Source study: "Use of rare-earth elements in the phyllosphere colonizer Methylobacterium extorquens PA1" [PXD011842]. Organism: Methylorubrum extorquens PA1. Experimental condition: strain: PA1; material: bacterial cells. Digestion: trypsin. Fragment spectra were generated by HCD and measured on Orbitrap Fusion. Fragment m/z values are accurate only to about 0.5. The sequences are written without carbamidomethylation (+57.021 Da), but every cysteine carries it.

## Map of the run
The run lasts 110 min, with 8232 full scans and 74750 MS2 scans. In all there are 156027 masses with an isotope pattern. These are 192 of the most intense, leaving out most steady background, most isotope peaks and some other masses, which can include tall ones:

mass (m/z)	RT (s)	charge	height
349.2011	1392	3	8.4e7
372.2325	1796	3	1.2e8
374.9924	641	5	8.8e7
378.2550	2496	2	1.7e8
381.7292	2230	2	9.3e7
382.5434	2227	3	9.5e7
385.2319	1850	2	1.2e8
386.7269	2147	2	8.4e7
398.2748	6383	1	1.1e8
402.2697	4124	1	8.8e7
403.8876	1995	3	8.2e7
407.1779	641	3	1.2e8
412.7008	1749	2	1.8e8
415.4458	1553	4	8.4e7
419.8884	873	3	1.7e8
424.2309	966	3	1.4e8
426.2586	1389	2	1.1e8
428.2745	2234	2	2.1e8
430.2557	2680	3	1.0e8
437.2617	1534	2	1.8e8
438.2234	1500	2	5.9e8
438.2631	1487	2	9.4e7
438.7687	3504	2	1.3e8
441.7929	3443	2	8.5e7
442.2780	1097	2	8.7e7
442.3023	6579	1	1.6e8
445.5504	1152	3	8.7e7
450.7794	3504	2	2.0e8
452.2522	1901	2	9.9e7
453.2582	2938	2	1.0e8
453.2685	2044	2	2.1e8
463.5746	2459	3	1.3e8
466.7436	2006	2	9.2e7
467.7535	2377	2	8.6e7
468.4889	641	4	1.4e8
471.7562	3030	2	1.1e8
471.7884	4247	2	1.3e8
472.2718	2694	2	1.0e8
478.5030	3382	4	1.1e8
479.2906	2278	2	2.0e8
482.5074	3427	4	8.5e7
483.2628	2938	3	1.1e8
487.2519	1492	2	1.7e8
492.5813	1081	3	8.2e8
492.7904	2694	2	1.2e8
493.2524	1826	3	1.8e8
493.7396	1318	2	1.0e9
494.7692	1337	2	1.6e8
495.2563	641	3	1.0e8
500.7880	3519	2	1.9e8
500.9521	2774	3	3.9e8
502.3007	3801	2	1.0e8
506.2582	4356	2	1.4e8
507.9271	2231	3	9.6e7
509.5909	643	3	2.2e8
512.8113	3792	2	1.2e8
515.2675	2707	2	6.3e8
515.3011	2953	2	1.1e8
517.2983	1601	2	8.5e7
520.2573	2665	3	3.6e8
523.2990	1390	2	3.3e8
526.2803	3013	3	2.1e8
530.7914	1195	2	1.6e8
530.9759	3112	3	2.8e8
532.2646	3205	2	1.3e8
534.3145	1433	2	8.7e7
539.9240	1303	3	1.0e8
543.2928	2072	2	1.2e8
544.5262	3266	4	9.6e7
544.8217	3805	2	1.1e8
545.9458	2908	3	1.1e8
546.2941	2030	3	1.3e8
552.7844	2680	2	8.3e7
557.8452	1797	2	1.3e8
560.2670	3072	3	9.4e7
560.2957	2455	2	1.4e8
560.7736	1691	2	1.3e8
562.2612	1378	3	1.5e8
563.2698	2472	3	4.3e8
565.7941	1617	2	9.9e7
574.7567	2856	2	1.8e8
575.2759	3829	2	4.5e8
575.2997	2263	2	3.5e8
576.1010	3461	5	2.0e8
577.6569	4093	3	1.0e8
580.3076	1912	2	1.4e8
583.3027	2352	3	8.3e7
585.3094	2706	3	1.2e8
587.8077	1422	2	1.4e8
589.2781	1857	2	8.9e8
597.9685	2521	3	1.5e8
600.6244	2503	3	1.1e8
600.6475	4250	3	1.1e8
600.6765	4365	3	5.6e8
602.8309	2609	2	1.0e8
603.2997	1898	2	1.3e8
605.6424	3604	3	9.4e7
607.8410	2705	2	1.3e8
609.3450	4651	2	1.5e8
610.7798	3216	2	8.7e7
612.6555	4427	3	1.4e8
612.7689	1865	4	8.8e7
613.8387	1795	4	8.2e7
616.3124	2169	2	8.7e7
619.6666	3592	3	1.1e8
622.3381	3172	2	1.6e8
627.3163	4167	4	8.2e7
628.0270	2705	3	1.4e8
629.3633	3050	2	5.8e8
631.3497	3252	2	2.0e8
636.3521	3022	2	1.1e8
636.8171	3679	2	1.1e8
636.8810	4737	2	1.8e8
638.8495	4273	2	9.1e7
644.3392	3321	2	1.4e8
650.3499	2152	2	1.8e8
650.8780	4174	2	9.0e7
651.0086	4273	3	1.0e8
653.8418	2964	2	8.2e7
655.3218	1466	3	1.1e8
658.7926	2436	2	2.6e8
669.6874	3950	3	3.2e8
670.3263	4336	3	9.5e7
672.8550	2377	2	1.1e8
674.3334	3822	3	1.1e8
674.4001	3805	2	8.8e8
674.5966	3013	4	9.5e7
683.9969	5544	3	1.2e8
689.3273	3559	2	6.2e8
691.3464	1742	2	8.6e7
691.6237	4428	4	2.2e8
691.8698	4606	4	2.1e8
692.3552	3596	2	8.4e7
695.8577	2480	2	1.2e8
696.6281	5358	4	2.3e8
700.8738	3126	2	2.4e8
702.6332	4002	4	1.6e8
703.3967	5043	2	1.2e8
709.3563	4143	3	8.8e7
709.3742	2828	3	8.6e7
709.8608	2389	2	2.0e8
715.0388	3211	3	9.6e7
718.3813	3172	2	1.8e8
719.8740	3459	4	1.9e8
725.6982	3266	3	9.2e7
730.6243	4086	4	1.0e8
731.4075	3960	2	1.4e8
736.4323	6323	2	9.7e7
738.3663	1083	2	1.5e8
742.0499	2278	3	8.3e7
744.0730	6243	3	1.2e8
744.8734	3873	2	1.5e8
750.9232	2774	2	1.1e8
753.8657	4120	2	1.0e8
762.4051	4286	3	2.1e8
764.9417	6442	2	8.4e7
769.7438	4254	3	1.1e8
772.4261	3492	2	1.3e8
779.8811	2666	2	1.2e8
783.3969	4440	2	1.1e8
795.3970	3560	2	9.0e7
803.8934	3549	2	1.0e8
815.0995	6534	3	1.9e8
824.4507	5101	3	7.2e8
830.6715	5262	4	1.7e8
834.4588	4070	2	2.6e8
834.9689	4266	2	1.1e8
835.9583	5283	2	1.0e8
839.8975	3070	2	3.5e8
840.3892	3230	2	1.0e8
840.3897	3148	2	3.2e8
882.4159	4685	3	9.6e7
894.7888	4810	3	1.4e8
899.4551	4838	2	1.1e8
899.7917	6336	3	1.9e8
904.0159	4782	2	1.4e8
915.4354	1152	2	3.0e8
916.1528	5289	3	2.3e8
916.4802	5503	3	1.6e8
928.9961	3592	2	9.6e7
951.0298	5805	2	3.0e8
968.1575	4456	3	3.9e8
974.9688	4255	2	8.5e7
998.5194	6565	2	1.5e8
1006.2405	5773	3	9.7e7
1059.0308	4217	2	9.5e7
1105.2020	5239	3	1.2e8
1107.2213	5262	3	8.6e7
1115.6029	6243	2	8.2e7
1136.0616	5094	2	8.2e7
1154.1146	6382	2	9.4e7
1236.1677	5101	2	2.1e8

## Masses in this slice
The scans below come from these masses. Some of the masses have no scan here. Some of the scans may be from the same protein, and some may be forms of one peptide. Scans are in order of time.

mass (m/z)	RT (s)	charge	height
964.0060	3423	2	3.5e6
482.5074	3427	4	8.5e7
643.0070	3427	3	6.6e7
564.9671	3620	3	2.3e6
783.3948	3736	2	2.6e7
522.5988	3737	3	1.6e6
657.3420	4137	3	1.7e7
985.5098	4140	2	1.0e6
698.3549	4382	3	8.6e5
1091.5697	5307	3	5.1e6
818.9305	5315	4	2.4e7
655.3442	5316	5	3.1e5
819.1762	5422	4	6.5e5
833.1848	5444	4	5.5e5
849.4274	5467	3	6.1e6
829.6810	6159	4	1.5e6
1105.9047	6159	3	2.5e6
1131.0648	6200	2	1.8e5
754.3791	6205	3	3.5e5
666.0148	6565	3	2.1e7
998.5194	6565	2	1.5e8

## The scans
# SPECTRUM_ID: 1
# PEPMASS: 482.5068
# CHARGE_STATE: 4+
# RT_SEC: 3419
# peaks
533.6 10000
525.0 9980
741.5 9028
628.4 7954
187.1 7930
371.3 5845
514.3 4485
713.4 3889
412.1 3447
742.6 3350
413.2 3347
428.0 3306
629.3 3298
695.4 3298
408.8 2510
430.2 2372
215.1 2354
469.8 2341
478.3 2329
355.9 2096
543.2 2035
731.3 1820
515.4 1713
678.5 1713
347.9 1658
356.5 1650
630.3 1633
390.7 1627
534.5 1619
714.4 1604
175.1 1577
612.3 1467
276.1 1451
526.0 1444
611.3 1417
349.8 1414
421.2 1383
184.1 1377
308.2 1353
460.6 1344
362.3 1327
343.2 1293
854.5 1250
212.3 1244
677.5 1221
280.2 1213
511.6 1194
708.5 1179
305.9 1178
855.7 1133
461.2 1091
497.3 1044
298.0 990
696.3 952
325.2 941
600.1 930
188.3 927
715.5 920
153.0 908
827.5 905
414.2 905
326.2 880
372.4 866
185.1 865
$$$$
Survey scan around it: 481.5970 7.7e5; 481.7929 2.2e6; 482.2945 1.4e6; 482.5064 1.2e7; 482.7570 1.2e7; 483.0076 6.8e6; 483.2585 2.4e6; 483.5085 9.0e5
Peptide call: EYHLSTIQTILNTHTR
Match confidence: confident, 99%
Protein: Cyclic nucleotide-binding domain-containing protein (eshA, A0A1P8QJB3, Methylorubrum extorquens)
Assigned peaks: [(175.1, "y1"), (276.1, "y2"), (371.3, "y6^2+"), (413.2, "y3"), (414.2, "y3 isotope"), (428.0, "y7^2+"), (430.2, "b3"), (497.3, "y4-17"), (514.3, "y4"), (515.4, "y4 isotope"), (543.2, "b4"), (611.3, "y5-17"), (612.3, "b5-18"), (628.4, "y5"), (629.3, "y5 isotope"), (731.3, "b6"), (741.5, "y6"), (742.6, "y6 isotope"), (854.5, "y7")]

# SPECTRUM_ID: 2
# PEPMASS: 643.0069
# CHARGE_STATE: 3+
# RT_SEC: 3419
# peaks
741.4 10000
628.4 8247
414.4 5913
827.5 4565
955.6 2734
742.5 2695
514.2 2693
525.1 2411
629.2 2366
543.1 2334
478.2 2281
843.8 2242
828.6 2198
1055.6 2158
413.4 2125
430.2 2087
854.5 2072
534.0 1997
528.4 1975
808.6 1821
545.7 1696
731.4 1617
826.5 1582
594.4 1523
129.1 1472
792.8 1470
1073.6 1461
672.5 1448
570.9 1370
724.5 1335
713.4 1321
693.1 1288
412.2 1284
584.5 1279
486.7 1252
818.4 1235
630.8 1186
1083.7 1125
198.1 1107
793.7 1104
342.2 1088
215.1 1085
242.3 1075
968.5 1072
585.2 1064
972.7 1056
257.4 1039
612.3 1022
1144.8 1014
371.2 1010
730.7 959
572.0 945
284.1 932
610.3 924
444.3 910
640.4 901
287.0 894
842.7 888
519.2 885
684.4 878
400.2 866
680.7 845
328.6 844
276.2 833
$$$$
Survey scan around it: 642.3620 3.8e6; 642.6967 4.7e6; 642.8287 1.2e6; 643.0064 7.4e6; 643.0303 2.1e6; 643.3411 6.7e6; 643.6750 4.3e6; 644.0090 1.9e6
Same neutral mass as scan 1, at another charge and at about the same time. Recurring here: scan 1's b3, b6, y2, y3, y4, y5, y6 and y7.
Peptide call: EYHLSTIQTILNTHTR
Match confidence: confident, 99%
Protein: Cyclic nucleotide-binding domain-containing protein (eshA, A0A1P8QJB3, Methylorubrum extorquens)
Assigned peaks: [(276.2, "y2"), (412.2, "b3-18"), (413.4, "y3"), (430.2, "b3"), (486.7, "b8^2+"), (514.2, "y4"), (528.4, "b9-18^2+"), (610.3, "y5-18"), (612.3, "b5-18"), (628.4, "y5"), (629.2, "y5 isotope"), (693.1, "y12^2+"), (713.4, "b6-18"), (731.4, "b6"), (741.4, "y6"), (742.5, "y6 isotope"), (826.5, "b14^2+ or b7-18"), (854.5, "y7"), (955.6, "y8"), (1055.6, "b9-18"), (1073.6, "b9"), (1083.7, "y9")]

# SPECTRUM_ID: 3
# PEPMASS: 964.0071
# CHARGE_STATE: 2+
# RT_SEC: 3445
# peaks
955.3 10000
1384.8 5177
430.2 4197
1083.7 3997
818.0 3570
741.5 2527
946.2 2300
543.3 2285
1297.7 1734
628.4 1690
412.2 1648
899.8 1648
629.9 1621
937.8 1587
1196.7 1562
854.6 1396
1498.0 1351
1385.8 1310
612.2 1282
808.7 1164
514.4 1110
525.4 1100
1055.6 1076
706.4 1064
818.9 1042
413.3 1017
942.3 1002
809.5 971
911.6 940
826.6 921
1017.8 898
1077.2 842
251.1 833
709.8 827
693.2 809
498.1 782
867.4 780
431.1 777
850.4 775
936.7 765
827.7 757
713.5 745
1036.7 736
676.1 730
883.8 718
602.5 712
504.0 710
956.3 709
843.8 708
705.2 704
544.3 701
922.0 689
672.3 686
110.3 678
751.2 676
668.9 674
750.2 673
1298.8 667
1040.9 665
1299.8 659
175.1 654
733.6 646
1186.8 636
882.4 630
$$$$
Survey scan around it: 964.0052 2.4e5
The same neutral mass as scan 2, at another charge and at about the same time. Shared peaks include scan 2's b3, y3, y4, y5, y6, y7, y9 and y12^2+.
Peptide call: EYHLSTIQTILNTHTR
Match confidence: confident, 99%
Protein: Cyclic nucleotide-binding domain-containing protein (eshA, A0A1P8QJB3, Methylorubrum extorquens)
Assigned peaks: [(110.3, "H immonium"), (175.1, "y1"), (412.2, "b3-18"), (413.3, "y3"), (430.2, "b3"), (431.1, "b3 isotope"), (514.4, "y4"), (525.4, "b4-18"), (543.3, "b4"), (544.3, "b4 isotope"), (612.2, "b5-18"), (628.4, "y5"), (693.2, "y12^2+"), (713.5, "b6-18"), (741.5, "y6"), (818.0, "y14^2+"), (826.6, "b14^2+ or b7-18"), (854.6, "y7"), (899.8, "y15^2+"), (955.3, "parent-18^2+"), (1055.6, "b9-18"), (1083.7, "y9"), (1186.8, "b10"), (1196.7, "y10"), (1297.7, "y11"), (1298.8, "y11 isotope"), (1299.8, "b11"), (1384.8, "y12"), (1385.8, "y12 isotope"), (1498.0, "y13")]

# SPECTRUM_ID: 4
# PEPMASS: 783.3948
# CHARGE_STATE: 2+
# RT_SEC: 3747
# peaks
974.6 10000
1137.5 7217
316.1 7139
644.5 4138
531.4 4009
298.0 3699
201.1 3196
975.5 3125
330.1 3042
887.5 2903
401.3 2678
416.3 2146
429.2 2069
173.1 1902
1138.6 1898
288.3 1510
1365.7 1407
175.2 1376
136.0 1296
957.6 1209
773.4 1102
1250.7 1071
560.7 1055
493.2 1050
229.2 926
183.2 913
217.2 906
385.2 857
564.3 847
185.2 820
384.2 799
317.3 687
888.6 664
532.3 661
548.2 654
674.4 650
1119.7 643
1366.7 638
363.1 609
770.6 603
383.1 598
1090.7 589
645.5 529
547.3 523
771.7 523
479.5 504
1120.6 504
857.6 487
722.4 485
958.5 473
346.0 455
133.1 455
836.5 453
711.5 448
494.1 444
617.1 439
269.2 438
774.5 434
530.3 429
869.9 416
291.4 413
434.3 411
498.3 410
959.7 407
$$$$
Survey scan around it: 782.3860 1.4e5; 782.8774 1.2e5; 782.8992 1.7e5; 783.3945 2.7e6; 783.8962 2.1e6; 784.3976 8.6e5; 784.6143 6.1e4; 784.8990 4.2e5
Peptide call: VTDLYSNEIDQLR
Match confidence: confident, 99%
Protein: Cyclic nucleotide-binding domain-containing protein (eshA, A0A1P8QJB3, Methylorubrum extorquens)
Assigned peaks: [(136.0, "Y immonium"), (173.1, "a2"), (175.2, "y1"), (183.2, "b2-18"), (201.1, "b2"), (288.3, "y2"), (298.0, "b3-18"), (316.1, "b3"), (401.3, "a4"), (416.3, "y3"), (429.2, "b4"), (531.4, "y4"), (532.3, "y4 isotope"), (564.3, "a5"), (644.5, "y5"), (645.5, "y5 isotope"), (674.4, "y11-18^2+"), (773.4, "y6"), (887.5, "y7"), (888.6, "y7 isotope"), (957.6, "y8-17"), (958.5, "y8-17 isotope"), (974.6, "y8"), (975.5, "y8 isotope"), (1119.7, "y9-18"), (1137.5, "y9"), (1138.6, "y9 isotope"), (1250.7, "y10"), (1365.7, "y11"), (1366.7, "y11 isotope")]

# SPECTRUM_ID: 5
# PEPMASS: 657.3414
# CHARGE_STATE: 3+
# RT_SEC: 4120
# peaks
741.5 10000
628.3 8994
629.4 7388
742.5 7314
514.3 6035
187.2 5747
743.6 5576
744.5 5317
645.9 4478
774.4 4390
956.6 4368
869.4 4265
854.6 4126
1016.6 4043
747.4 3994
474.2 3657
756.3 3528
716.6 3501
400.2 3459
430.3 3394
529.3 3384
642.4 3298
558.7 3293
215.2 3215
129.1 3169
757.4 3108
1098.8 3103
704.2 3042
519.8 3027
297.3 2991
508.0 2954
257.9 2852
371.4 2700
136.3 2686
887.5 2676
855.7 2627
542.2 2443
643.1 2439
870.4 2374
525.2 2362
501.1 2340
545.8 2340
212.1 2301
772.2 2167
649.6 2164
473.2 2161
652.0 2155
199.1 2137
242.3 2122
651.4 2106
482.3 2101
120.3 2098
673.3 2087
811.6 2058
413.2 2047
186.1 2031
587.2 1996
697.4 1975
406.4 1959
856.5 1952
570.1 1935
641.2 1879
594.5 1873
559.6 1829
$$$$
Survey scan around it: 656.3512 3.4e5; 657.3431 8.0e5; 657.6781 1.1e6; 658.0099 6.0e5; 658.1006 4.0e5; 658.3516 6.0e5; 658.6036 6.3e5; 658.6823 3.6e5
Compared with scan 3, this peptide measures about 43.00 Da heavier. Recurring here: scan 3's y3, y4, y5, y6 and y7. Shifted by that mass: that scan's b3 to 473.2.
Peptide call: (carb)-EYHLSTIQTILNTHTR
Match confidence: possible, 60%
Protein: Cyclic nucleotide-binding domain-containing protein (eshA, A0A1P8QJB3, Methylorubrum extorquens), if the peptide is right
Assigned peaks: [(136.3, "Y immonium"), (257.9, "y4^2+"), (371.4, "y6^2+"), (413.2, "y3"), (473.2, "b3"), (514.3, "y4"), (545.8, "y14^3+"), (558.7, "b9^2+"), (628.3, "y5"), (649.6, "y11^2+"), (651.4, "parent-18^3+"), (673.3, "b5"), (741.5, "y6"), (774.4, "b6"), (854.6, "y7"), (855.7, "y7 isotope"), (887.5, "b7")]

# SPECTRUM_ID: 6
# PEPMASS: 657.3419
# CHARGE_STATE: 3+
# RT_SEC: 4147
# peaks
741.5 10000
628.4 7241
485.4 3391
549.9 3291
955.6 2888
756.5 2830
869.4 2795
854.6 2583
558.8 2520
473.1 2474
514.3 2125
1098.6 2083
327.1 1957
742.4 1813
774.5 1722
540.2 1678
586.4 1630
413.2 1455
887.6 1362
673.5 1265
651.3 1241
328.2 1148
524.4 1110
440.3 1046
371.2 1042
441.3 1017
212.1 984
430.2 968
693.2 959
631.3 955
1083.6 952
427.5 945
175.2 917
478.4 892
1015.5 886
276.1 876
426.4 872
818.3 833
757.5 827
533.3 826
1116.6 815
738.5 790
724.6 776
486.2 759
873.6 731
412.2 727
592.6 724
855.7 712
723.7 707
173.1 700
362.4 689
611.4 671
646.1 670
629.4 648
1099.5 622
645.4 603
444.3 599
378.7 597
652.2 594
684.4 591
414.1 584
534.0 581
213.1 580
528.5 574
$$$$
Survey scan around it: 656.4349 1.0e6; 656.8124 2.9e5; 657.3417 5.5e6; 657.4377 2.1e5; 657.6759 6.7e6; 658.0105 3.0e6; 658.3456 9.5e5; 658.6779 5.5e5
Against scan 3, the neutral mass is about 43.00 Da heavier. The peaks in common include that scan's y3, y4, y5, y6, y7, y9, y12^2+ and y14^2+. Shifted by that mass: that scan's b4 to 586.4.
Peptide call: (carb)-EYHLSTIQTILNTHTR
Match confidence: probable, 85%
Protein: Cyclic nucleotide-binding domain-containing protein (eshA, A0A1P8QJB3, Methylorubrum extorquens)
Assigned peaks: [(173.1, "b1"), (175.2, "y1"), (276.1, "y2"), (413.2, "y3"), (444.3, "b7^2+"), (478.4, "y8^2+"), (514.3, "y4"), (549.9, "b9-18^2+"), (558.8, "b9^2+"), (586.4, "b4"), (611.4, "y5-17"), (628.4, "y5"), (629.4, "y5 isotope"), (645.4, "a5"), (673.5, "b5"), (693.2, "y12^2+"), (741.5, "y6"), (742.4, "y6 isotope"), (756.5, "b6-18"), (757.5, "b6-18 isotope"), (774.5, "b6"), (818.3, "y14^2+"), (854.6, "y7"), (855.7, "y7 isotope"), (869.4, "b7-18"), (887.6, "b7"), (955.6, "y8"), (1015.5, "b8"), (1083.6, "y9"), (1098.6, "b9-18"), (1099.5, "b9-18 isotope"), (1116.6, "b9")]

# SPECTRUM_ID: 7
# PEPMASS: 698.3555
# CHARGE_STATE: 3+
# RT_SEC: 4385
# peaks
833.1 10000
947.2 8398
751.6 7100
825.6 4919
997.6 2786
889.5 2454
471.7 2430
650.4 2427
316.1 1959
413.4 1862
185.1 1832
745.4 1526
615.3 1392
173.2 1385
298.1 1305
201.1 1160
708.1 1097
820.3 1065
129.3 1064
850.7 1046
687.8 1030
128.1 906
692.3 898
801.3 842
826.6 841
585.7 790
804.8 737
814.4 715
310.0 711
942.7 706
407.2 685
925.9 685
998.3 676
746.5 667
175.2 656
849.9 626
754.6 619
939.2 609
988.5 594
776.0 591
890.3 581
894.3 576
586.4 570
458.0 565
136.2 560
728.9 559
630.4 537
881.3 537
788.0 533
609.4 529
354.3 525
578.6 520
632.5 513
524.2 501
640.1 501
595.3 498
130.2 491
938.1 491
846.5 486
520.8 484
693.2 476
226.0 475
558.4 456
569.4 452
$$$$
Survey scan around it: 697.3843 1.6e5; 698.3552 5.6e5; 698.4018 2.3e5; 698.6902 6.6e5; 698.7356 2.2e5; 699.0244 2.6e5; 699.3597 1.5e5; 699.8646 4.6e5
Against scan 4, the neutral mass is about 527.27 Da heavier. Recurring here: that scan's b2, b3 and y1.
Peptide call: VTDLYSN(deam)EIDQLREQIR
Match confidence: probable, 95%
Protein: Cyclic nucleotide-binding domain-containing protein (eshA, A0A1P8QJB3, Methylorubrum extorquens)
Assigned peaks: [(136.2, "Y immonium"), (173.2, "a2"), (175.2, "y1"), (201.1, "b2"), (298.1, "b3-18"), (316.1, "b3"), (650.4, "y10^2+"), (687.8, "b12-18^2+"), (708.1, "y11^2+"), (751.6, "y12^2+"), (814.4, "y6"), (833.1, "y13^2+"), (889.5, "y14^2+"), (942.7, "y7"), (947.2, "y15^2+"), (997.6, "y16^2+")]

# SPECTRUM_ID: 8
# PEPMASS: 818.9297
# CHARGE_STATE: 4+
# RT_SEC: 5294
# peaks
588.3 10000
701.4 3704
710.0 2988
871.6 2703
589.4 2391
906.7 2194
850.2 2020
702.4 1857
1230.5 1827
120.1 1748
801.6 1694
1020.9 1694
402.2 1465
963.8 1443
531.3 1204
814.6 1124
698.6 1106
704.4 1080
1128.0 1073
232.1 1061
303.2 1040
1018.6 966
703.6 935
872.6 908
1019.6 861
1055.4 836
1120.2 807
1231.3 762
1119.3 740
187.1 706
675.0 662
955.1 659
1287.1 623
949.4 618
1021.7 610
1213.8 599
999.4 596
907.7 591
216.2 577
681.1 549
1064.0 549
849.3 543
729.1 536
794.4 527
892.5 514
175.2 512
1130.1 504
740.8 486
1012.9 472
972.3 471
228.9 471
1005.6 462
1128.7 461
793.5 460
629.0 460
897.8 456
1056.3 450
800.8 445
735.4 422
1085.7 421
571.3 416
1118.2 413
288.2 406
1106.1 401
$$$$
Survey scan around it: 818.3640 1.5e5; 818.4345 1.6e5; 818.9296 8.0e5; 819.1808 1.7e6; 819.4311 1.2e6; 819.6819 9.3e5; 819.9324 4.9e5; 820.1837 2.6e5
Peptide call: LTVDAVKEREEWELLNNSQFGLLGEVAGR
Match confidence: confident, 99%
Protein: Cyclic nucleotide-binding domain-containing protein (eshA, A0A1P8QJB3, Methylorubrum extorquens)
Assigned peaks: [(120.1, "F immonium"), (175.2, "y1"), (187.1, "a2"), (232.1, "y2"), (303.2, "y3"), (402.2, "y4"), (531.3, "y5"), (588.3, "y6"), (589.4, "y6 isotope"), (701.4, "y7"), (702.4, "y7 isotope"), (710.0, "b18^3+"), (729.1, "b12^2+"), (793.5, "b13^2+"), (801.6, "b20^3+"), (850.2, "b14^2+"), (871.6, "y9"), (872.6, "y9 isotope"), (906.7, "b15^2+"), (963.8, "b16^2+"), (1018.6, "y10"), (1055.4, "b18-18^2+ or b18-17^2+"), (1064.0, "b18^2+"), (1128.0, "b19^2+"), (1230.5, "b21^2+")]

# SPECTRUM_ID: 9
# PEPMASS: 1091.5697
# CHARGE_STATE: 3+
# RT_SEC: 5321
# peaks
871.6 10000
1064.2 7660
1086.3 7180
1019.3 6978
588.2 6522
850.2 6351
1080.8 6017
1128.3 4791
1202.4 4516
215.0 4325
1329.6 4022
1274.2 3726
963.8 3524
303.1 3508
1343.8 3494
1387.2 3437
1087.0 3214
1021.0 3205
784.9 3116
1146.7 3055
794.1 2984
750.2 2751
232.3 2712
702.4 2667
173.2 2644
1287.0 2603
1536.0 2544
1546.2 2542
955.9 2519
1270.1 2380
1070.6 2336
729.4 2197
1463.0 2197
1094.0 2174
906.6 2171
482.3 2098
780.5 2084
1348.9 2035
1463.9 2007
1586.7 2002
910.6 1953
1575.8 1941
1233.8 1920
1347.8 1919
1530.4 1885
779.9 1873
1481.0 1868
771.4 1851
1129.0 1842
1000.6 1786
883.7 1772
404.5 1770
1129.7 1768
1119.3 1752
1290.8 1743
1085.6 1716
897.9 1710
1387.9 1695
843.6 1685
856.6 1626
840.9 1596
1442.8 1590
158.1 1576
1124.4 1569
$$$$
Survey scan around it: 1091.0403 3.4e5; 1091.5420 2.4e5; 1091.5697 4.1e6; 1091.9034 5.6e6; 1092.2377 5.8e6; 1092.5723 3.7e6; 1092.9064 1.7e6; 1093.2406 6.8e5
Same neutral mass as scan 8, in a different charge state and at about the same time. Recurring here: that scan's b15^2+, b16^2+, b18^2+, b19^2+, y2, y3, y6 and y9.
Peptide call: LTVDAVKEREEWELLNNSQFGLLGEVAGR
Match confidence: confident, 99%
Protein: Cyclic nucleotide-binding domain-containing protein (eshA, A0A1P8QJB3, Methylorubrum extorquens)
Assigned peaks: [(158.1, "y1-17 or b3^2+"), (215.0, "b2"), (232.3, "y2"), (303.1, "y3"), (482.3, "b5-18"), (588.2, "y6"), (840.9, "b14-18^2+"), (850.2, "b14^2+"), (856.6, "b8"), (871.6, "y9"), (906.6, "b15^2+"), (963.8, "b16^2+"), (1000.6, "y10-18"), (1021.0, "b17^2+"), (1064.2, "b18^2+"), (1085.6, "parent-18^3+"), (1119.3, "b19-18^2+"), (1128.3, "b19^2+"), (1129.7, "y11-17"), (1146.7, "y11"), (1233.8, "y12"), (1287.0, "b22^2+"), (1347.8, "y13"), (1348.9, "y13 isotope"), (1387.2, "y24^2+")]

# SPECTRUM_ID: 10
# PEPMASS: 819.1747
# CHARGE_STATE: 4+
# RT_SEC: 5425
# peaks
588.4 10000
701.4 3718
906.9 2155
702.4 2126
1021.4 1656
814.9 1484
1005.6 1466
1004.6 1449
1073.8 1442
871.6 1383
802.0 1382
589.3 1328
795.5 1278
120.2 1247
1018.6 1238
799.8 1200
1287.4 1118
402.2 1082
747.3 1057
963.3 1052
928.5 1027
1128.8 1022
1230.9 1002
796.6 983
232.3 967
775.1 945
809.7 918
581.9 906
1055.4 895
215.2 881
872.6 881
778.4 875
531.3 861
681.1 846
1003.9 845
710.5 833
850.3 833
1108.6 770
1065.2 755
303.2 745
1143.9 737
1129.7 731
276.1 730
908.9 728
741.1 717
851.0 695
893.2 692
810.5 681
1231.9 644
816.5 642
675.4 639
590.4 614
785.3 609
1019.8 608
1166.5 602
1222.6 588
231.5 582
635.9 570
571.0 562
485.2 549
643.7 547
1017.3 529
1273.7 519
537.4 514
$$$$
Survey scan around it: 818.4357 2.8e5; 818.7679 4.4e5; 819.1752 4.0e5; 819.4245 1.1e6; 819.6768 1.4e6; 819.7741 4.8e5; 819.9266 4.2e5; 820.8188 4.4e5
Peptide call: LTVDAVKEREEWELLNN(deam)SQFGLLGEVAGR
Match confidence: possible, 45%
Alternatives: LTVDAVKEREEWELLN(deam)NSQFGLLGEVAGR, unlikely, 15%
Localization is not certain.
Protein: Cyclic nucleotide-binding domain-containing protein (eshA, A0A1P8QJB3, Methylorubrum extorquens), if the peptide is right
Assigned peaks (best match): [(120.2, "F immonium"), (215.2, "b2"), (232.3, "y2"), (303.2, "y3"), (402.2, "y4"), (531.3, "y5"), (588.4, "y6"), (589.3, "y6 isotope"), (635.9, "b11^2+"), (701.4, "y7"), (702.4, "y7 isotope"), (710.5, "b7-17"), (802.0, "b20^3+"), (871.6, "y9"), (872.6, "y9 isotope"), (906.9, "b15^2+"), (1018.6, "y10"), (1021.4, "b17^2+"), (1128.8, "b19^2+"), (1230.9, "b21^2+"), (1287.4, "b22^2+")]

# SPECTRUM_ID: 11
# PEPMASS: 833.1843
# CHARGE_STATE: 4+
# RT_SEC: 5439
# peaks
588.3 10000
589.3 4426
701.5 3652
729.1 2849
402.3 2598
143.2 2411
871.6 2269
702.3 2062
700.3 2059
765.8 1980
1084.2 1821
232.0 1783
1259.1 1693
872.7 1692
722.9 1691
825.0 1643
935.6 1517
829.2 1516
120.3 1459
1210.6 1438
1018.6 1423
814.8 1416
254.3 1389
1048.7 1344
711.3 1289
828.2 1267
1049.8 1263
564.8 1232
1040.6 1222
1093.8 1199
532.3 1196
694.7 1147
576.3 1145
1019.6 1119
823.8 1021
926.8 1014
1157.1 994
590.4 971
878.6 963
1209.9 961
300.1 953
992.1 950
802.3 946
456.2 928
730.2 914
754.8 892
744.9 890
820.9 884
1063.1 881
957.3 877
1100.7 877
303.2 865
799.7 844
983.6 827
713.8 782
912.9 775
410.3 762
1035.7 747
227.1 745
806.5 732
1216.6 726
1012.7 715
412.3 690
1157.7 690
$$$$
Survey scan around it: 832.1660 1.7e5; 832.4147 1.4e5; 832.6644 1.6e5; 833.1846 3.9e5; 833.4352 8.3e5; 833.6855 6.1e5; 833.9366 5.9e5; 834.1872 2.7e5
Peptide call: unidentified

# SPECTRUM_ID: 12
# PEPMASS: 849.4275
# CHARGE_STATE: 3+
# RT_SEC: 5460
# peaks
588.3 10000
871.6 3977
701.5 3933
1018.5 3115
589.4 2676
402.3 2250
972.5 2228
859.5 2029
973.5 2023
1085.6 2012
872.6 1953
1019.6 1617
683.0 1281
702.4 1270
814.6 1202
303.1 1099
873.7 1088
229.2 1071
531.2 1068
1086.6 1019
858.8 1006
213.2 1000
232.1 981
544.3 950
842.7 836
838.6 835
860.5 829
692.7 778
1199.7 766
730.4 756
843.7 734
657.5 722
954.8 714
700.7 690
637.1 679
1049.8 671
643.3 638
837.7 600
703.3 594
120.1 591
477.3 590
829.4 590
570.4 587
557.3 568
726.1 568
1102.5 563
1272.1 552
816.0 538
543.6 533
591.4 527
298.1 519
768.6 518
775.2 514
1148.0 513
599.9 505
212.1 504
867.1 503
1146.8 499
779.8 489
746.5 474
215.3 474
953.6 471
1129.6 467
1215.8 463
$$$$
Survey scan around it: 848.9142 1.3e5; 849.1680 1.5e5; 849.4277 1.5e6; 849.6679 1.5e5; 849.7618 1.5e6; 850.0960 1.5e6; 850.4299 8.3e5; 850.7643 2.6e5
Relative to scan 9, this peptide measures about 726.43 Da lighter. The peaks in common include that scan's y2, y3, y6, y9 and y11. Moved by the same mass, divided by the ion's charge: that scan's b17^2+ to 657.5 (b10^2+ here).
Peptide call: EREEWELLNNSQFGLLGEVAGR
Match confidence: confident, 99%
Protein: Cyclic nucleotide-binding domain-containing protein (eshA, A0A1P8QJB3, Methylorubrum extorquens)
Assigned peaks: [(120.1, "F immonium"), (232.1, "y2"), (303.1, "y3"), (402.3, "y4"), (531.2, "y5"), (544.3, "b4"), (570.4, "y6-18"), (588.3, "y6"), (589.4, "y6 isotope"), (657.5, "b10^2+"), (701.5, "y7"), (702.4, "y7 isotope"), (730.4, "b5"), (814.6, "y8"), (829.4, "b13-18^2+"), (838.6, "b13^2+"), (859.5, "b6"), (860.5, "b6 isotope"), (867.1, "b14^2+"), (871.6, "y9"), (872.6, "y9 isotope"), (972.5, "b7"), (1018.5, "y10"), (1019.6, "y10 isotope"), (1085.6, "b8"), (1086.6, "b8 isotope"), (1129.6, "y11-17"), (1146.8, "y11"), (1199.7, "b9"), (1215.8, "y12-18")]

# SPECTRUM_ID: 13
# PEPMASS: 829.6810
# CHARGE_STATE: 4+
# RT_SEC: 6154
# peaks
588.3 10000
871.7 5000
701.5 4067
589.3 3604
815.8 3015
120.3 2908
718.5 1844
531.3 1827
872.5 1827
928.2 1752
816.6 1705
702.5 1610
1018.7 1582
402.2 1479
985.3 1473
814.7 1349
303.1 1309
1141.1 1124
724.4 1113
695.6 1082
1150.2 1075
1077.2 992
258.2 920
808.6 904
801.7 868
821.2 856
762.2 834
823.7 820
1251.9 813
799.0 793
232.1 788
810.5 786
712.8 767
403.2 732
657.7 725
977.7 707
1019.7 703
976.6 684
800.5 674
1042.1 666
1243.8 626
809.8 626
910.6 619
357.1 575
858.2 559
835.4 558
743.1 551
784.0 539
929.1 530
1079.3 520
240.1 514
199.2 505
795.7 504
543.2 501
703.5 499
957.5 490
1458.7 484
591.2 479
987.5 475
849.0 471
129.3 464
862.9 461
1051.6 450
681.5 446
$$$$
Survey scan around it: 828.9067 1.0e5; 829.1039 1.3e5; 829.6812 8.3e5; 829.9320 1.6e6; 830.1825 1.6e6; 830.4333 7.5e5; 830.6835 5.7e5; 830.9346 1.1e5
Against scan 8, the neutral mass is about 43.01 Da heavier. Shared peaks include that scan's y2, y3, y4, y5, y6, y7 and y10. Moved by the same mass, divided by the ion's charge: that scan's b15^2+ to 928.2, b16^2+ to 985.3, b18^3+ to 724.4, b20^3+ to 815.8, b21^2+ to 1251.9.
Peptide call: (carb)-LTVDAVKEREEWELLNNSQFGLLGEVAGR
Match confidence: probable, 85%
Protein: Cyclic nucleotide-binding domain-containing protein (eshA, A0A1P8QJB3, Methylorubrum extorquens)
Assigned peaks: [(120.3, "F immonium"), (232.1, "y2"), (240.1, "b2-18"), (258.2, "b2"), (303.1, "y3"), (357.1, "b3"), (402.2, "y4"), (531.3, "y5"), (543.2, "b5"), (588.3, "y6"), (589.3, "y6 isotope"), (701.5, "y7"), (702.5, "y7 isotope"), (724.4, "b18^3+"), (814.7, "y8 or b13^2+"), (815.8, "b20^3+"), (871.7, "y9 or b14^2+"), (928.2, "b15^2+"), (985.3, "b16^2+"), (1018.7, "y10"), (1019.7, "y10 isotope"), (1042.1, "b17^2+"), (1141.1, "b19-17^2+ or b19-18^2+"), (1251.9, "b21^2+")]

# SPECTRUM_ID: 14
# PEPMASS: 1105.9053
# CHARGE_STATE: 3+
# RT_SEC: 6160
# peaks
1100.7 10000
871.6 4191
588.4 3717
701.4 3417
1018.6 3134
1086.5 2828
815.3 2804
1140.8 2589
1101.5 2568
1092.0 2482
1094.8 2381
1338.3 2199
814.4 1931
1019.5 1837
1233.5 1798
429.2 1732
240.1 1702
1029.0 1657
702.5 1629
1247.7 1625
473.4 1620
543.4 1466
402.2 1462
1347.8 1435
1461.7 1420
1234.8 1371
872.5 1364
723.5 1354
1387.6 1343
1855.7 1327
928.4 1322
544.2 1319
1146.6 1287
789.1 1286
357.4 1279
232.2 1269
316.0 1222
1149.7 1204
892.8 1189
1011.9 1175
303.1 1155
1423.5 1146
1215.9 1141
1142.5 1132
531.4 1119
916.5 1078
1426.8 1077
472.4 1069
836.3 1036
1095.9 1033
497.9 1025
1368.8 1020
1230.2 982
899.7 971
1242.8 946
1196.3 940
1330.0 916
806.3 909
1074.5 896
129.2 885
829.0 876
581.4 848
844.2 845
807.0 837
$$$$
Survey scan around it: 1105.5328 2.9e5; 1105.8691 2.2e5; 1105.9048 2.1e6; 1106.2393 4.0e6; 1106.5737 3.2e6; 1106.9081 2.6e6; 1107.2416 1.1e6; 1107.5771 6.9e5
The same neutral mass as scan 13, in a different charge state and at about the same time. Recurring here: scan 13's b15^2+, y2, y3, y4, y5, y6, y7 and y10.
Peptide call: (carb)-LTVDAVKEREEWELLNNSQFGLLGEVAGR
Match confidence: probable, 85%
Protein: Cyclic nucleotide-binding domain-containing protein (eshA, A0A1P8QJB3, Methylorubrum extorquens)
Assigned peaks: [(129.2, "a1"), (232.2, "y2"), (240.1, "b2-18"), (303.1, "y3"), (357.4, "b3"), (402.2, "y4"), (472.4, "b4"), (531.4, "y5"), (543.4, "b5"), (581.4, "b14^3+"), (588.4, "y6"), (701.4, "y7"), (702.5, "y7 isotope"), (814.4, "y8"), (871.6, "y9 or b14^2+"), (928.4, "b15^2+"), (1018.6, "y10"), (1019.5, "y10 isotope"), (1029.0, "b27^3+"), (1140.8, "b19-18^2+"), (1146.6, "y11"), (1149.7, "b19^2+"), (1233.5, "y12"), (1242.8, "b21-18^2+"), (1347.8, "y13"), (1387.6, "y24^2+"), (1461.7, "y14")]

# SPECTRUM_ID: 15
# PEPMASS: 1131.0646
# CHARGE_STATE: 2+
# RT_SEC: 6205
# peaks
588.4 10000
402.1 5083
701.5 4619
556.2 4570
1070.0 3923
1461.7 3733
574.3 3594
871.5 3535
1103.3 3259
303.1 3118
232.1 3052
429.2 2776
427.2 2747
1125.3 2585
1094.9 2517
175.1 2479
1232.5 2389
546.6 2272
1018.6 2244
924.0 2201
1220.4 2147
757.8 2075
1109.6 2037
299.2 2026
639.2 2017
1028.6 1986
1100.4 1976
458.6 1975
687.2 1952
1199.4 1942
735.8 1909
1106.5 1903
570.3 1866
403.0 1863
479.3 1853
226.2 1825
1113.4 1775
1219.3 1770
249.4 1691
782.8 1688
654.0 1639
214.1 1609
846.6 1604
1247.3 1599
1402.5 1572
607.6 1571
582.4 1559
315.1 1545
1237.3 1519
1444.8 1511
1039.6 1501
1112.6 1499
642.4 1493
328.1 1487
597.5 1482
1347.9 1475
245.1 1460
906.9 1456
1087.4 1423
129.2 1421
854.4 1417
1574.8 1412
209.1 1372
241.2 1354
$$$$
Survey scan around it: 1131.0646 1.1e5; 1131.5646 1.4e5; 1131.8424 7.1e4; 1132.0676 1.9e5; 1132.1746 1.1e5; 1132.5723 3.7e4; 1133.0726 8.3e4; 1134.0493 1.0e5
Compared with scan 12, the neutral mass is about 285.15 Da lighter. The peaks in common include that scan's y2, y3, y4, y6, y7, y9 and y10. Shifted by that mass: scan 12's b6 to 574.3 (b4 here), b7 to 687.2 (b5 here).
Peptide call: EEWELLNNSQFGLLGEVAGR
Match confidence: confident, 99%
Protein: Cyclic nucleotide-binding domain-containing protein (eshA, A0A1P8QJB3, Methylorubrum extorquens)
Assigned peaks: [(175.1, "y1"), (214.1, "y2-18"), (232.1, "y2"), (241.2, "b2-18"), (303.1, "y3"), (402.1, "y4"), (403.0, "y4 isotope"), (427.2, "b3-18"), (556.2, "b4-18"), (570.3, "y6-18"), (574.3, "b4"), (588.4, "y6"), (687.2, "b5"), (701.5, "y7"), (854.4, "y9-17"), (871.5, "y9"), (1018.6, "y10"), (1028.6, "b8"), (1087.4, "a9"), (1347.9, "y13"), (1444.8, "y14-17"), (1461.7, "y14"), (1574.8, "y15")]

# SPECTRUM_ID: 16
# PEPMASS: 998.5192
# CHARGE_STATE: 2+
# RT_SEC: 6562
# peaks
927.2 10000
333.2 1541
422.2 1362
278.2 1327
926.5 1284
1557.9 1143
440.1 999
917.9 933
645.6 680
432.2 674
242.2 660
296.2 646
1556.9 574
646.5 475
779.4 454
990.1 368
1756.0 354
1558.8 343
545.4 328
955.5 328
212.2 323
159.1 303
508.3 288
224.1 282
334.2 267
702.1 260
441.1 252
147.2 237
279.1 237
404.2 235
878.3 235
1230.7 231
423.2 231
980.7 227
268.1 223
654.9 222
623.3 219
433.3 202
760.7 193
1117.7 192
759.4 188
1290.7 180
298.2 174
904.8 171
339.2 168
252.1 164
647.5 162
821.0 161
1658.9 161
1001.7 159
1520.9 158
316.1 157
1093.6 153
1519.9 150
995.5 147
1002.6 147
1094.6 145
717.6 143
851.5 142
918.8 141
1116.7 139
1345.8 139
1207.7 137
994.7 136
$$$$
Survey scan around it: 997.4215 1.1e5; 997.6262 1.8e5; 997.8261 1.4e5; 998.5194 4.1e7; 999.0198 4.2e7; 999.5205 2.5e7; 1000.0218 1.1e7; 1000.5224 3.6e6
Peptide call: SGPPTPDDLDELLTLVWK
Match confidence: confident, 99%
Protein: Cyclic nucleotide-binding domain-containing protein (eshA, A0A1P8QJB3, Methylorubrum extorquens)
Assigned peaks: [(147.2, "y1"), (159.1, "W immonium"), (224.1, "b3-18"), (242.2, "b3"), (333.2, "y2"), (339.2, "b4"), (422.2, "b5-18"), (432.2, "y3"), (433.3, "y3 isotope"), (440.1, "b5"), (441.1, "b5 isotope"), (545.4, "y4"), (779.4, "y13^2+"), (917.9, "y16-18^2+ or y16-17^2+"), (926.5, "y16^2+"), (995.5, "b10"), (1001.7, "y8"), (1556.9, "y13")]

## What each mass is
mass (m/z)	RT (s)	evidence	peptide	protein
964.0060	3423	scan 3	EYHLSTIQTILNTHTR	eshA
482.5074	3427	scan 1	EYHLSTIQTILNTHTR	eshA
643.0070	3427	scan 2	EYHLSTIQTILNTHTR	eshA
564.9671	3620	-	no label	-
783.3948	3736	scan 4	VTDLYSNEIDQLR	eshA
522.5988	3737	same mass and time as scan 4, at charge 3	VTDLYSNEIDQLR	eshA
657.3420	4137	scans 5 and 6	(carb)-EYHLSTIQTILNTHTR	eshA
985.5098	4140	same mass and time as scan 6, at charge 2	(carb)-EYHLSTIQTILNTHTR	eshA
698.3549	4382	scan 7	VTDLYSN(deam)EIDQLREQIR	eshA
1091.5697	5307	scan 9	LTVDAVKEREEWELLNNSQFGLLGEVAGR	eshA
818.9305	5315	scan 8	LTVDAVKEREEWELLNNSQFGLLGEVAGR	eshA
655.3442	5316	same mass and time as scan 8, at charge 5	LTVDAVKEREEWELLNNSQFGLLGEVAGR	eshA
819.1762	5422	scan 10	LTVDAVKEREEWELLNN(deam)SQFGLLGEVAGR (only a guess)	eshA, if the peptide is right
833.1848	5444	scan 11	no label	-
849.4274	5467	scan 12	EREEWELLNNSQFGLLGEVAGR	eshA
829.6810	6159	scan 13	(carb)-LTVDAVKEREEWELLNNSQFGLLGEVAGR	eshA
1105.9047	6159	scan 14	(carb)-LTVDAVKEREEWELLNNSQFGLLGEVAGR	eshA
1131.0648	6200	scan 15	EEWELLNNSQFGLLGEVAGR	eshA
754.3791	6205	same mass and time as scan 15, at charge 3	EEWELLNNSQFGLLGEVAGR	eshA
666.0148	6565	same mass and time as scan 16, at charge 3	SGPPTPDDLDELLTLVWK	eshA
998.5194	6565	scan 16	SGPPTPDDLDELLTLVWK	eshA

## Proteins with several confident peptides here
- Scans 1, 2, 3, 4, 6, 7, 8, 9, 12, 13, 14, 15 and 16: 7 peptides of Cyclic nucleotide-binding domain-containing protein (eshA, A0A1P8QJB3, Methylorubrum extorquens). These scans cover residues 239-300 and 307-324 of its 463 residues. Scans 5 and 10 may belong here too.